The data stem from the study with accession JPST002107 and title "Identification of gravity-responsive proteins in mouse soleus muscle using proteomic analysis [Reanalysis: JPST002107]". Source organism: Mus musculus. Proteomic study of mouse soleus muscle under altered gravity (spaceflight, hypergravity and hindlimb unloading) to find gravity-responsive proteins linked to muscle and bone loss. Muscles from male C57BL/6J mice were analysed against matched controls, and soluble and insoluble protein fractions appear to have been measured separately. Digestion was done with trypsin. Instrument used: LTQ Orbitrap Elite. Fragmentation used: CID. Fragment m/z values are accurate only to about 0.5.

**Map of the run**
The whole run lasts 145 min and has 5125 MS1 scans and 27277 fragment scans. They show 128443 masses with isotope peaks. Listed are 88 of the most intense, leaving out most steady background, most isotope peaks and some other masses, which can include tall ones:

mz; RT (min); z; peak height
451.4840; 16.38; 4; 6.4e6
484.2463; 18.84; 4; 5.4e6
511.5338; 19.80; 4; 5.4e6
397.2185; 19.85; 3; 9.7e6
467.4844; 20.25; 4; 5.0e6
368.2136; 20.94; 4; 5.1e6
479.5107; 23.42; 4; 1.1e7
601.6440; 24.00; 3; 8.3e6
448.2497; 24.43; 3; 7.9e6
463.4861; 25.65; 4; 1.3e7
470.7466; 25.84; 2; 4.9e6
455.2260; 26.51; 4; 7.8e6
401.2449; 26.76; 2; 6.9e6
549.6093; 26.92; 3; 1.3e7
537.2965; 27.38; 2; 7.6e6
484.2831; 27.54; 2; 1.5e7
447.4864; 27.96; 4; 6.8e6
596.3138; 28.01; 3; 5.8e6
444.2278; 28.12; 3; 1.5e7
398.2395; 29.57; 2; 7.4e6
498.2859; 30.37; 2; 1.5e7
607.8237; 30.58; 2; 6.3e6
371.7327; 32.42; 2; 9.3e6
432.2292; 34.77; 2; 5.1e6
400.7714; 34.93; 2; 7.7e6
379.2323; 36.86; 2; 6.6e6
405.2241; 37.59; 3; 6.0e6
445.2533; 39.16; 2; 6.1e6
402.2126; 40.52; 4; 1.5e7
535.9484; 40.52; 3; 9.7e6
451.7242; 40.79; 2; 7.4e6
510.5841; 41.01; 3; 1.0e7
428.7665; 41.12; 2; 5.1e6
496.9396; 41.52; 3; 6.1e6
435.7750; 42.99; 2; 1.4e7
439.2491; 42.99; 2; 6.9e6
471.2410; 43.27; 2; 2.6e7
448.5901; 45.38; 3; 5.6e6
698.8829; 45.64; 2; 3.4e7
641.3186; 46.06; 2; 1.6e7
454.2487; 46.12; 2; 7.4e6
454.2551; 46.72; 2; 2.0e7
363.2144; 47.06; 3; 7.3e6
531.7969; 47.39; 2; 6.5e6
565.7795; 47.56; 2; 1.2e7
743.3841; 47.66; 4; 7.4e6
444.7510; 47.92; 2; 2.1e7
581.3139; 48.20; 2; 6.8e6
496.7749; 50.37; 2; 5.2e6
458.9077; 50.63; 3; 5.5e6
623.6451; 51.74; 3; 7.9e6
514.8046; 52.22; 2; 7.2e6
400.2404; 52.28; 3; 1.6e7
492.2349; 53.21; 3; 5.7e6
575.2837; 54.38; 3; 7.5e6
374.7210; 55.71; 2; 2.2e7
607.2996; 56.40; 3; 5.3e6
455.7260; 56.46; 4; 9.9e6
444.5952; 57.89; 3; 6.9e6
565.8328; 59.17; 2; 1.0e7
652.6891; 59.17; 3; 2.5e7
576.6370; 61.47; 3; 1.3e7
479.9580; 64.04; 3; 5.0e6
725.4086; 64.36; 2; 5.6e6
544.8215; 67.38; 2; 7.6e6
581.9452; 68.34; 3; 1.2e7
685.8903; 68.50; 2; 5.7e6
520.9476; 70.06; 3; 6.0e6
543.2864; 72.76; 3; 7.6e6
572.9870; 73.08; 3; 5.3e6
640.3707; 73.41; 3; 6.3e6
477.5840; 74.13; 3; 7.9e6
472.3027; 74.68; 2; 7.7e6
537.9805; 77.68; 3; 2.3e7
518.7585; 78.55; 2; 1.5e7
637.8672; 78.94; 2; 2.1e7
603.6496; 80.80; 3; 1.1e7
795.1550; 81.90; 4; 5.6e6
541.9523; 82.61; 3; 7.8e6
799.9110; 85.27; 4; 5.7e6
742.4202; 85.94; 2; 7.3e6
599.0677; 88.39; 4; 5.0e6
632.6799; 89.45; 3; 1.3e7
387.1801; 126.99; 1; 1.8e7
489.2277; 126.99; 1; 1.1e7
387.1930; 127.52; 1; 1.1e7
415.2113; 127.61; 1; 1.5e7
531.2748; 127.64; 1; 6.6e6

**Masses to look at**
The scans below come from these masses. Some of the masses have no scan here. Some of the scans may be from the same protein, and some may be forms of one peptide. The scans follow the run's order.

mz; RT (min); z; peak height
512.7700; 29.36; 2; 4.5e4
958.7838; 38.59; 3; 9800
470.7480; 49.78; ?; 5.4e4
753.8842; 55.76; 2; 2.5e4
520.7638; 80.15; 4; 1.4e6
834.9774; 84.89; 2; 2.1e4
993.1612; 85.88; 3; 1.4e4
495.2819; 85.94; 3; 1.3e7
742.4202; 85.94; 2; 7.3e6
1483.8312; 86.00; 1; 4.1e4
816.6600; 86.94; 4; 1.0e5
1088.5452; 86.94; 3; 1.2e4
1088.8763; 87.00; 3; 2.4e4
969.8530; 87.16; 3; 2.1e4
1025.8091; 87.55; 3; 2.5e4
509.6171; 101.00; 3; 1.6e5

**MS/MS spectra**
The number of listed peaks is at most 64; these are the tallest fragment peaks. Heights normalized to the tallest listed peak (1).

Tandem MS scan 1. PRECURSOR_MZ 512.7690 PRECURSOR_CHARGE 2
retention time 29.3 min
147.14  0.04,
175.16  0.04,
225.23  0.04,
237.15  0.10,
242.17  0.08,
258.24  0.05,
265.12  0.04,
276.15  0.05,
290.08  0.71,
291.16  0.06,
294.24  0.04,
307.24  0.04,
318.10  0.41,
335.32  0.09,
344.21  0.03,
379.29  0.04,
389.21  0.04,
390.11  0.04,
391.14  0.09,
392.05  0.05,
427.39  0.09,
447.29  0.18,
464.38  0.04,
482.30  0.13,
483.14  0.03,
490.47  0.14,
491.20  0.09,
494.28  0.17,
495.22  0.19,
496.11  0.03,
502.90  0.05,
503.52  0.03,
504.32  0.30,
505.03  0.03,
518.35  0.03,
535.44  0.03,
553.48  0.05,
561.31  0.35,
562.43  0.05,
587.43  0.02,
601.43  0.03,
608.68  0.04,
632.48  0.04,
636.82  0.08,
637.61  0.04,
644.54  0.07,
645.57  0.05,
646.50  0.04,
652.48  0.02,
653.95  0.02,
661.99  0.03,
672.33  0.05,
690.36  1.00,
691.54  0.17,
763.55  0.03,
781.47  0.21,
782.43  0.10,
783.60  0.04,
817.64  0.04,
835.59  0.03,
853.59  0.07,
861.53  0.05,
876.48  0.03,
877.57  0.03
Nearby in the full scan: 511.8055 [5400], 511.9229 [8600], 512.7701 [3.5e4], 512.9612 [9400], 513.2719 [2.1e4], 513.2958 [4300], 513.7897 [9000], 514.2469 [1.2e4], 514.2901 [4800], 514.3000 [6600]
Assignments: 147.14 -> y1, 276.15 -> y2, 490.47 -> y4, 561.31 -> y5, 690.36 -> y6, 853.59 -> y7, 427.39 -> y7(2+), 335.32 -> b2, 464.38 -> b3, 535.44 -> b4, 258.24 -> y2-H2O, 835.59 -> y7-H2O, 447.29 -> b3-NH3, 518.35 -> b4-NH3, 861.53 -> b7-NH3, 307.24 -> a2, 562.43 -> y5 iso1, 691.54 -> y6 iso1
Assignment: K[Carbamyl]YEATLEK
ID confidence: 0.45
Competing matches: [Carbamyl]-KYEATLEK (0.45)

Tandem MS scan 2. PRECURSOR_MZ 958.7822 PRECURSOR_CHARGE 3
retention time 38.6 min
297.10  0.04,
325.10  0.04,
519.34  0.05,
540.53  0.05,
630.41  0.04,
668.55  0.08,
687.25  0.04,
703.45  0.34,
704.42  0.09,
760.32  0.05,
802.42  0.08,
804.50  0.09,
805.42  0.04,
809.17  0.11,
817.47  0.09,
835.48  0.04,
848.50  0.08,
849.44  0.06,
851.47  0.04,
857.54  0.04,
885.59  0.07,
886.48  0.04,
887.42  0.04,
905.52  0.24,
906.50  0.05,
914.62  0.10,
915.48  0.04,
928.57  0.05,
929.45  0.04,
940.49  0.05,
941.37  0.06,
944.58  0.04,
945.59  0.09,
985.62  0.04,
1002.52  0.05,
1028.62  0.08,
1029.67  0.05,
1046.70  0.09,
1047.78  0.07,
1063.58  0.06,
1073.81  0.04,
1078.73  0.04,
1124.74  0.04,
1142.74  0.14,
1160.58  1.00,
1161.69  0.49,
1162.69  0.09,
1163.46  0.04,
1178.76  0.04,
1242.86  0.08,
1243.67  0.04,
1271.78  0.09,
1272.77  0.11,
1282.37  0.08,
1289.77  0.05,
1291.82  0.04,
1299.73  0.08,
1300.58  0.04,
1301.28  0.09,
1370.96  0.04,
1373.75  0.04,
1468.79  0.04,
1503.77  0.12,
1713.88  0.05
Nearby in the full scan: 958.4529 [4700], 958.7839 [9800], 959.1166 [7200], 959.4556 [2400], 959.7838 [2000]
Assignments: 519.34 -> y5, 703.45 -> y7, 804.50 -> y8, 905.52 -> y9, 1063.58 -> y11, 1160.58 -> y12, 1503.77 -> y15, 914.62 -> y18(2+), 985.62 -> b18(2+), 1178.76 -> b22(2+), 1242.86 -> b24(2+), 1142.74 -> y12-H2O, 1713.88 -> y17-NH3, 928.57 -> b8-H2O, 704.42 -> y7 iso1, 805.42 -> y8 iso1, 1161.69 -> y12 iso1
Assignment: MEEGGRDK[Carbamyl]TPVQSQQPSATTPSGADEK
ID confidence: 0.20
Competing matches: [Carbamyl]-MEEGGRDKTPVQSQQPSATTPSGADEK (0.15)

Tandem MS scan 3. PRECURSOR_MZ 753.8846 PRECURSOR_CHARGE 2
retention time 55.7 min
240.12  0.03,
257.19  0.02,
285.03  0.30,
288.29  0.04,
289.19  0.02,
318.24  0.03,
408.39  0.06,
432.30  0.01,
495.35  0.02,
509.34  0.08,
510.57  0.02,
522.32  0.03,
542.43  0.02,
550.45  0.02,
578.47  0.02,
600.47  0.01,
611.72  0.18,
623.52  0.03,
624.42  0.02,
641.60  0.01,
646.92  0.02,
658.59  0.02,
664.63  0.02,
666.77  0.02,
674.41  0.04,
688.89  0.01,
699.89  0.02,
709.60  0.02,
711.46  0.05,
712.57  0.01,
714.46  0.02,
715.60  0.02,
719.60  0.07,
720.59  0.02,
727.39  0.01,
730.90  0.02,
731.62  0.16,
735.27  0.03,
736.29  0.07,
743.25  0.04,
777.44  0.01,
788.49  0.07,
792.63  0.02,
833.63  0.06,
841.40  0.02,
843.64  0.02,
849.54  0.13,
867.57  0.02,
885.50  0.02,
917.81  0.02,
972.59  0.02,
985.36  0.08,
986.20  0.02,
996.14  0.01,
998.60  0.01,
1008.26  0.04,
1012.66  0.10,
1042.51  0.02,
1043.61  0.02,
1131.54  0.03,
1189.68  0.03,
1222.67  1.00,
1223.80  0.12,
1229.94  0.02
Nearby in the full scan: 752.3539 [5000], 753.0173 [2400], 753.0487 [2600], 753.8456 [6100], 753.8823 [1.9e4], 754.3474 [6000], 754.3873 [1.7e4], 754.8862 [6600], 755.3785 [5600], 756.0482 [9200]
Assignments: 735.27 -> y6, 849.54 -> y8, 1012.66 -> y9, 1222.67 -> y11, 611.72 -> y11(2+), 285.03 -> b2, 658.59 -> b5, 1223.80 -> y11 iso1
Assignment: [Carbamidomethyl]-VQPIYGGTNEIMK
ID confidence: 0.65
Competing matches: n/a

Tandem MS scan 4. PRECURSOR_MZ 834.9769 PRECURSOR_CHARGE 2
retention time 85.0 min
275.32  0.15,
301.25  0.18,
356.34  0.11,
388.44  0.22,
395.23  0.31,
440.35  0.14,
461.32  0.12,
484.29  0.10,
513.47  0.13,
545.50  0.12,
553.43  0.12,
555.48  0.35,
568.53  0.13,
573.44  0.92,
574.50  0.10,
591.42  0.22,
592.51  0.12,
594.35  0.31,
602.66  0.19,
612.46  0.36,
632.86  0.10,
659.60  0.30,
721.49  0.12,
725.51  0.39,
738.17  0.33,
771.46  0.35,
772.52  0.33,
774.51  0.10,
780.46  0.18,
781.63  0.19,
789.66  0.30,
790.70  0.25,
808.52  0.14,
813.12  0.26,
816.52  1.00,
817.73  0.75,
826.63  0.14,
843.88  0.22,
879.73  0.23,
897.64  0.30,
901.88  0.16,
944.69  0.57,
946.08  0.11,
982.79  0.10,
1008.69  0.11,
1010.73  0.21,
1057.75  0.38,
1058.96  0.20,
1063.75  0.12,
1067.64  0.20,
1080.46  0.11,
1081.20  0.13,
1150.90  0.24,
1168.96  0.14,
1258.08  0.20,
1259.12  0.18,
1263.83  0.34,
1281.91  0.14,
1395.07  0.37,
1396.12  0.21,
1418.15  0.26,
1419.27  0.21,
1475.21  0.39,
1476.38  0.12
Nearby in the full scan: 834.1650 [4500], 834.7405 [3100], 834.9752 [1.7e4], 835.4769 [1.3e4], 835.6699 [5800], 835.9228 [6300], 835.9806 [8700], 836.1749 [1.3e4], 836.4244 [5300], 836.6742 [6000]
Assignments: 275.32 -> y2, 388.44 -> y3, 602.66 -> y5, 659.60 -> y6, 843.88 -> y8, 944.69 -> y9, 1057.75 -> y10, 1258.08 -> y12, 1418.15 -> y13, 1475.21 -> y14, 738.17 -> y14(2+), 513.47 -> b4, 612.46 -> b5, 725.51 -> b6, 897.64 -> b8, 1010.73 -> b9, 1067.64 -> b10, 1281.91 -> b12, 1395.07 -> b13, 594.35 -> b5-H2O, 808.52 -> b7-H2O, 879.73 -> b8-H2O, 1263.83 -> b12-H2O, 1259.12 -> y12 iso1, 1396.12 -> b13 iso1, 1419.27 -> y13 iso1, 1476.38 -> y14 iso1
Assignment: [Carbamidomethyl]-HGC[Carbamidomethyl]TVLTALGTILKK
ID confidence: 0.75
Competing matches: H[Carbamidomethyl]GC[Carbamidomethyl]TVLTALGTILKK (0.15)

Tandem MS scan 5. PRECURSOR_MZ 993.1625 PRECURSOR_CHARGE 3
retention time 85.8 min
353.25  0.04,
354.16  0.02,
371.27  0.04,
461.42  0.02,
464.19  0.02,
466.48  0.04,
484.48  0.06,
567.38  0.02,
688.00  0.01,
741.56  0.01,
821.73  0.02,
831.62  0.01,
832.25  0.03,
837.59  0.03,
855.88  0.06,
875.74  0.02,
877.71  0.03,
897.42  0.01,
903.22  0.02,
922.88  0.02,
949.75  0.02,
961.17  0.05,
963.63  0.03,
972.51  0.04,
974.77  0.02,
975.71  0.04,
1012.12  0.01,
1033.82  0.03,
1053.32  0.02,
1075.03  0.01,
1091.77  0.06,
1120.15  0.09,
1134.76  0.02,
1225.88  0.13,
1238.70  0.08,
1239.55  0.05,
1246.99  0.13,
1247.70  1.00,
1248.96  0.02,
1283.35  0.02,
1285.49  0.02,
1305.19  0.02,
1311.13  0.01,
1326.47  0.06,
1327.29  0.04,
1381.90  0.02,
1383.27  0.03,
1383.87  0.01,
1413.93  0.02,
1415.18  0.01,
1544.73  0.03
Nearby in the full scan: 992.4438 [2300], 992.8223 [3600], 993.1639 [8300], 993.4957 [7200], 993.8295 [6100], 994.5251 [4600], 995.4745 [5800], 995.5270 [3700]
Assignments: 461.42 -> b4, 972.51 -> b9-NH3
Assignment: IMSENLLTSIHILNVDTADIGEYQC[Carbamidomethyl]K
ID confidence: 0.25
Competing matches: FIPQMTAGKC[Carbamidomethyl]IGAIAMTEPGAGSDLQGVR isolated at M+1 (0.10); FIPQMTAGKC[Carbamidomethyl]IGAIAMTEPGAGSDLQ[Deamidated]GVR (0.10)

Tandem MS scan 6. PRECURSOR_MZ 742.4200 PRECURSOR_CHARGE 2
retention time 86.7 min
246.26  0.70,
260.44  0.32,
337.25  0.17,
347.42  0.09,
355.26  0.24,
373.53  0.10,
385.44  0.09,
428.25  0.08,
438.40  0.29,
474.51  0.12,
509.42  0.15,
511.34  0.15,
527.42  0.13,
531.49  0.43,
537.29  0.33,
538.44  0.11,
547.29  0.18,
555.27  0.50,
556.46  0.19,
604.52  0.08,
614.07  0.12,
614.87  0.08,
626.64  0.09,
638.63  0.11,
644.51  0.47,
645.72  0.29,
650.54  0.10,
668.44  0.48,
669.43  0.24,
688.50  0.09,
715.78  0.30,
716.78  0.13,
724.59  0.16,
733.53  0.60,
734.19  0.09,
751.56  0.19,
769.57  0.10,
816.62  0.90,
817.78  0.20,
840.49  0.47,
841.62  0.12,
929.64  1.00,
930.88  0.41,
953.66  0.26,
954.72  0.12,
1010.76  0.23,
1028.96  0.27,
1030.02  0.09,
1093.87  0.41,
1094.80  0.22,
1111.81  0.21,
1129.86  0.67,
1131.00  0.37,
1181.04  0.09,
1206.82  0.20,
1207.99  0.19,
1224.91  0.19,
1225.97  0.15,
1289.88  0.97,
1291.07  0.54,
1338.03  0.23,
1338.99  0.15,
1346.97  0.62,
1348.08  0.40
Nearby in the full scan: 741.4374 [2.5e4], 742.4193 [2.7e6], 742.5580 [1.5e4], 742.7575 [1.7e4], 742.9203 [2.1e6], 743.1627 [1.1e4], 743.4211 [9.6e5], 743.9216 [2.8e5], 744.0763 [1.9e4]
Assignments: 260.44 -> y2, 373.53 -> y3, 474.51 -> y4, 531.49 -> y5, 644.51 -> y6, 715.78 -> y7, 816.62 -> y8, 929.64 -> y9, 1129.86 -> y11, 1289.88 -> y12, 1346.97 -> y13, 355.26 -> b3, 555.27 -> b5, 668.44 -> b6, 769.57 -> b7, 385.44 -> b7(2+), 840.49 -> b8, 953.66 -> b9, 1224.91 -> b12, 626.64 -> y6-H2O, 337.25 -> b3-H2O, 438.40 -> b4-H2O, 537.29 -> b5-H2O, 650.54 -> b6-H2O, 751.56 -> b7-H2O, 1206.82 -> b12-H2O, 428.25 -> a4, 527.42 -> a5, 1010.76 -> y10-H2O or b10, 1111.81 -> y11-H2O or b11, 733.53 -> parent-H2O(2+), 538.44 -> b5-H2O iso1, 556.46 -> b5 iso1, 669.43 -> b6 iso1, 716.78 -> y7 iso1, 817.78 -> y8 iso1, 841.62 -> b8 iso1, 954.72 -> b9 iso1, 1131.00 -> y11 iso1, 1207.99 -> b12-H2O iso1, 1225.97 -> b12 iso1, 1291.07 -> y12 iso1, 1348.08 -> y13 iso1
Assignment: HGC[Carbamidomethyl]TVLTALGTILK
ID confidence: 0.99
Competing matches: n/a

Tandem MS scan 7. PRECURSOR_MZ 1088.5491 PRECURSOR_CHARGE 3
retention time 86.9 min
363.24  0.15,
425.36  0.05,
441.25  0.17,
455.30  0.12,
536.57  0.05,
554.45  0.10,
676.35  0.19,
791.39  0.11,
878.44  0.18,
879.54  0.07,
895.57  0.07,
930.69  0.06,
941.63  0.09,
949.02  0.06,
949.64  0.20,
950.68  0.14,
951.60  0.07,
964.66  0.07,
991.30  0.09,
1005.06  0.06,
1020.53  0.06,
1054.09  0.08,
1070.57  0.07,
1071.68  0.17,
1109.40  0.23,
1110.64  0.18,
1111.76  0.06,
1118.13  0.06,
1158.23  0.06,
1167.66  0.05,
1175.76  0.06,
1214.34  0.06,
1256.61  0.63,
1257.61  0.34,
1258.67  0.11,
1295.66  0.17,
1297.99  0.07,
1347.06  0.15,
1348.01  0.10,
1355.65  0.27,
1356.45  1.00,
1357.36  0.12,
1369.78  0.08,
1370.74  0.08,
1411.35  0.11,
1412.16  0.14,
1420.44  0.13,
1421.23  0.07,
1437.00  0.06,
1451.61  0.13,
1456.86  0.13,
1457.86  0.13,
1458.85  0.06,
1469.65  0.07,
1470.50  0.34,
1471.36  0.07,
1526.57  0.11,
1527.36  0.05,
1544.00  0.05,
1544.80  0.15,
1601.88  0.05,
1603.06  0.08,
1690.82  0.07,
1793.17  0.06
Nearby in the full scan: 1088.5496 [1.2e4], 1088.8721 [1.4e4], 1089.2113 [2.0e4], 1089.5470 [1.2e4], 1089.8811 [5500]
Assignments: 363.24 -> y3, 676.35 -> y6, 791.39 -> y7, 878.44 -> y8, 949.64 -> y9, 1109.40 -> y10, 1256.61 -> y11, 1369.78 -> y12, 1456.86 -> y13, 1544.00 -> y14, 1690.82 -> y15, 1214.34 -> y21(2+), 1355.65 -> y24(2+), 1420.44 -> y25(2+), 1469.65 -> y26(2+), 1526.57 -> y27(2+), 425.36 -> b4, 554.45 -> b5, 1451.61 -> b26(2+), 1020.53 -> y18-H2O(2+), 1411.35 -> y25-H2O(2+), 895.57 -> b16-H2O(2+), 879.54 -> y8 iso1, 1257.61 -> y11 iso1, 1370.74 -> y12 iso1, 1457.86 -> y13 iso1
Assignment: VLIVEPEGIKQEHTFSSLFC[Carbamidomethyl]ASDAEISEK
ID confidence: 0.99
Competing matches: n/a

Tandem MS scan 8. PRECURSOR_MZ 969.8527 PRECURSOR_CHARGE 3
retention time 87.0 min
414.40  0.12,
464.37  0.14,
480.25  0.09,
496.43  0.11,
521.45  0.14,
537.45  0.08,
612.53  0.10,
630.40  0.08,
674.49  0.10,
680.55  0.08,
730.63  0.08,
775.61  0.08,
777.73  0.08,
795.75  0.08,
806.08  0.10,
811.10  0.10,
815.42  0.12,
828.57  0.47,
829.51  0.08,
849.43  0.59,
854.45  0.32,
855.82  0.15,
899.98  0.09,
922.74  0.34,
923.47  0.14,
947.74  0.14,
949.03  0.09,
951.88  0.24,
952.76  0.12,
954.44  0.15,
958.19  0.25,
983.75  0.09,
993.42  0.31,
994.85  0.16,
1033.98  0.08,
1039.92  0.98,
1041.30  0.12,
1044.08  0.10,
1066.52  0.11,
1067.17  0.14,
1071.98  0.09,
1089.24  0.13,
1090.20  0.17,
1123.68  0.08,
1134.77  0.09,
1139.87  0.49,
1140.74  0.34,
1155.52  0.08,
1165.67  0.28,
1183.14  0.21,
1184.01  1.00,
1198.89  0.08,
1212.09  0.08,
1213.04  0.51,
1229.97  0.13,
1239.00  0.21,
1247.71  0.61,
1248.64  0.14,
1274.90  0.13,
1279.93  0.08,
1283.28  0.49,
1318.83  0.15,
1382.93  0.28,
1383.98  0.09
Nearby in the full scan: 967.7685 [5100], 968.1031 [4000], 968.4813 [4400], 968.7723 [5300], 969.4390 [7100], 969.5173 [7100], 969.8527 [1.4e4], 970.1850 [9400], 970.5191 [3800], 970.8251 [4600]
Assignments: 828.57 -> y8, 1382.93 -> y14, 849.43 -> y17(2+), 922.74 -> y18(2+), 958.19 -> y19(2+), 1039.92 -> y20(2+), 1139.87 -> y22(2+), 1183.14 -> y23(2+), 1247.71 -> y24(2+), 1283.28 -> y25(2+), 1318.83 -> y26(2+), 630.40 -> b7, 993.42 -> b10, 947.74 -> b19(2+), 1155.52 -> y12-NH3, 414.40 -> b5 or y4-H2O, 1089.24 -> b22(2+) or y21(2+), 1239.00 -> b25(2+) or y24-H2O(2+), 829.51 -> y8 iso1, 1383.98 -> y14 iso1
Assignment: LSAAAQ[Deamidated]STVYAFSARPLTGGEPVSLGSLR
ID confidence: 0.60
Competing matches: n/a

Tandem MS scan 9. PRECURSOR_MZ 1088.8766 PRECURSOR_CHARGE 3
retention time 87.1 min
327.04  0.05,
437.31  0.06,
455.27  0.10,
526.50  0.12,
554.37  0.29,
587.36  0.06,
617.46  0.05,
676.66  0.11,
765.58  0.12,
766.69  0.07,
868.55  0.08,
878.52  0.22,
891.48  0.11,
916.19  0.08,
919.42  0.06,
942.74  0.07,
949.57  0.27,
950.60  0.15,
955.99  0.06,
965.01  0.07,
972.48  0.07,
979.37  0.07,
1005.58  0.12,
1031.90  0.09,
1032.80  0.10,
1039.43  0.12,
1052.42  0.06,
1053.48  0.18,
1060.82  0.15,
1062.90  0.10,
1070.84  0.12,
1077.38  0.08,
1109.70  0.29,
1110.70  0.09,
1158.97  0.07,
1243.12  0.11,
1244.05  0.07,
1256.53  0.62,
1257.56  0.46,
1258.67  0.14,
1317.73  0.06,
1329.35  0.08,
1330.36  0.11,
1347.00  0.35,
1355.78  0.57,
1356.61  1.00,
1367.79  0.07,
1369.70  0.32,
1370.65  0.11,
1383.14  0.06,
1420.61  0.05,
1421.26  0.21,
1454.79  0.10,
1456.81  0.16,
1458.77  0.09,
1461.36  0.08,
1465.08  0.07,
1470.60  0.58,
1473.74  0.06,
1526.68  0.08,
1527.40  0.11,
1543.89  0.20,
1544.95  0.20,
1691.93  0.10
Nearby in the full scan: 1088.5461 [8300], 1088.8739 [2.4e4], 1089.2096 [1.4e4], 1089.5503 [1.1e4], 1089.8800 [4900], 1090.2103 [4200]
Compared with scan 7, this peptide measures about 0.98 Da heavier. The peaks in common include scan 7's y8, y9, y10, y11, y12, y13, y14 and y25(2+).
Assignments: 878.52 -> y8, 949.57 -> y9, 1109.70 -> y10, 1256.53 -> y11, 1369.70 -> y12, 1456.81 -> y13, 1543.89 -> y14, 965.01 -> y17(2+), 1243.12 -> y22(2+), 1356.61 -> y24(2+), 1420.61 -> y25(2+), 1470.60 -> y26(2+), 554.37 -> b5, 1473.74 -> b13, 1158.97 -> b20(2+), 587.36 -> y5-H2O, 955.99 -> y17-H2O(2+), 1461.36 -> y26-H2O(2+), 1060.82 -> b10-H2O, 526.50 -> a5, 676.66 -> y6 or y12-H2O(2+), 1526.68 -> y27(2+) or y14-NH3, 1110.70 -> y10 iso1, 1257.56 -> y11 iso1, 1370.65 -> y12 iso1, 1544.95 -> y14 iso1
Assignment: VLIVEPEGIKQ[Deamidated]EHTFSSLFC[Carbamidomethyl]ASDAEISEK
ID confidence: 0.75
Competing matches: VLIVEPEGIKQEHTFSSLFC[Carbamidomethyl]ASDAEISEK isolated at M+1 (0.15)

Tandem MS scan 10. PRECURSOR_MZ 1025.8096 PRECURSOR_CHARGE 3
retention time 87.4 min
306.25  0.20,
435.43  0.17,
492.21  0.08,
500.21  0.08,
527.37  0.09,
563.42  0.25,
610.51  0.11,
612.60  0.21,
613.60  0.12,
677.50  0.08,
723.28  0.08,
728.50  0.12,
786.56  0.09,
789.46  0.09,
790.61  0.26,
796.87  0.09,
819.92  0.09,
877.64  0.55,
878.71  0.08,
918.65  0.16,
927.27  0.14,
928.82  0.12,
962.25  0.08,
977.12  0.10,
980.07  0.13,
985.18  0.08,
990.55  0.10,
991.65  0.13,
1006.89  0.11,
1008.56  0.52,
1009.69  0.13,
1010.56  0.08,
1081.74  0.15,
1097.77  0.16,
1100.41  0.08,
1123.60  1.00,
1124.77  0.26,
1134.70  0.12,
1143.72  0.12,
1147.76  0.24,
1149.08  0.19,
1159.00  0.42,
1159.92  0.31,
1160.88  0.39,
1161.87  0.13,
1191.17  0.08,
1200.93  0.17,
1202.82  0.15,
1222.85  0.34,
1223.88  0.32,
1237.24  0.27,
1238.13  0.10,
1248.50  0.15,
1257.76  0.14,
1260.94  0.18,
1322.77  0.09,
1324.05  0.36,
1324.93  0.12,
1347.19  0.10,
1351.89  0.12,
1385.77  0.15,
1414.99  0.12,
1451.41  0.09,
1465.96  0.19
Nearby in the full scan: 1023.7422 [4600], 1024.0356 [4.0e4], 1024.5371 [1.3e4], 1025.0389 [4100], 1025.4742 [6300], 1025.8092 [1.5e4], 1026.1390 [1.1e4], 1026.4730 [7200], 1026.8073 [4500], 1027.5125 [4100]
Assignments: 306.25 -> y2, 435.43 -> y3, 563.42 -> y4, 790.61 -> y6, 877.64 -> y7, 1008.56 -> y8, 1123.60 -> y9, 1222.85 -> y10, 1351.89 -> y11, 1465.96 -> y12, 1147.76 -> b10, 1260.94 -> b11, 927.27 -> b16(2+), 991.65 -> y8-NH3, 723.28 -> b13-H2O(2+), 878.71 -> y7 iso1, 1009.69 -> y8 iso1, 1124.77 -> y9 iso1, 1223.88 -> y10 iso1
Assignment: LKEAQNTC[Carbamidomethyl]AMLTTFNEVDMSNIQEMR isolated at M+1
ID confidence: 0.55
Competing matches: LKEAQN[Deamidated]TC[Carbamidomethyl]AMLTTFNEVDMSNIQEMR (0.15); LKEAQNTC[Carbamidomethyl]AMLTTFN[Deamidated]EVDMSNIQEMR (0.10); LKEAQ[Deamidated]NTC[Carbamidomethyl]AMLTTFNEVDMSNIQEMR (0.05)

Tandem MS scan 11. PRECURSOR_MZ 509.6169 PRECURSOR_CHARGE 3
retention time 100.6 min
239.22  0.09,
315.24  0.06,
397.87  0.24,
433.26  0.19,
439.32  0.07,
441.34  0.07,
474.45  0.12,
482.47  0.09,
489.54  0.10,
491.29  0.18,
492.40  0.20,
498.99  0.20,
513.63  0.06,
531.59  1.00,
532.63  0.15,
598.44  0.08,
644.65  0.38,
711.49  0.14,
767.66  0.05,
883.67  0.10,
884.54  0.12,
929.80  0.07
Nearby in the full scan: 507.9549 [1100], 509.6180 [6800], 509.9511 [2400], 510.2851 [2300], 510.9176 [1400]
Compared with scan 6, this peptide measures about 43.00 Da heavier. Recurring here: scan 6's y4, y5, y6 and y9. Moved by the same mass: that scan's b5 to 598.44, b6 to 711.49, b8 to 883.67.
Assignments: 474.45 -> y4, 531.59 -> y5, 644.65 -> y6, 929.80 -> y9, 598.44 -> b5, 711.49 -> b6, 883.67 -> b8, 498.99 -> b9(2+), 513.63 -> y5-H2O, 397.87 -> b7-H2O(2+), 433.26 -> b8-H2O(2+), 532.63 -> y5 iso1
Assignment: [Carbamyl]-HGC[Carbamidomethyl]TVLTALGTILK
ID confidence: 0.80
Competing matches: n/a

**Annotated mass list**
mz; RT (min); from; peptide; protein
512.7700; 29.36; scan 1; K[Carbamyl]YEATLEK (site uncertain); Alb
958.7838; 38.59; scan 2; MEEGGRDK[Carbamyl]TPVQSQQPSATTPSGADEK (only a guess); Psmd2, if the peptide is right
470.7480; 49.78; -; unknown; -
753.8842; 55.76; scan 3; [Carbamidomethyl]-VQPIYGGTNEIMK (uncertain); Acadl, if the peptide is right
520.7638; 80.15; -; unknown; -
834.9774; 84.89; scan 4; [Carbamidomethyl]-HGC[Carbamidomethyl]TVLTALGTILKK (site uncertain); Mb
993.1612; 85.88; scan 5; IMSENLLTSIHILNVDTADIGEYQC[Carbamidomethyl]K (only a guess); -
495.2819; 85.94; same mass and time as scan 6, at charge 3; HGC[Carbamidomethyl]TVLTALGTILK; Mb
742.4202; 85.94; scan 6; HGC[Carbamidomethyl]TVLTALGTILK; Mb
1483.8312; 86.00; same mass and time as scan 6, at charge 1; HGC[Carbamidomethyl]TVLTALGTILK; Mb
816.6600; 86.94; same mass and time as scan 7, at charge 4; VLIVEPEGIKQEHTFSSLFC[Carbamidomethyl]ASDAEISEK; Mug1
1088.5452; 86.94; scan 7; VLIVEPEGIKQEHTFSSLFC[Carbamidomethyl]ASDAEISEK; Mug1
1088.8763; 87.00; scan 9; VLIVEPEGIKQ[Deamidated]EHTFSSLFC[Carbamidomethyl]ASDAEISEK (uncertain); Mug1
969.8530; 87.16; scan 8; LSAAAQ[Deamidated]STVYAFSARPLTGGEPVSLGSLR (uncertain); Gpx1, if the peptide is right
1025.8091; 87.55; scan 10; LKEAQNTC[Carbamidomethyl]AMLTTFNEVDMSNIQEMR isolated at M+1 (modification uncertain); Dlst
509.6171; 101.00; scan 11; [Carbamyl]-HGC[Carbamidomethyl]TVLTALGTILK (uncertain); Mb, if the peptide is right

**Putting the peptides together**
- Scans 4 and 6: 2 peptides of Myoglobin (Mb, P04247). These scans cover residues 65-79 of its 154 residues. Scan 11 may belong here too.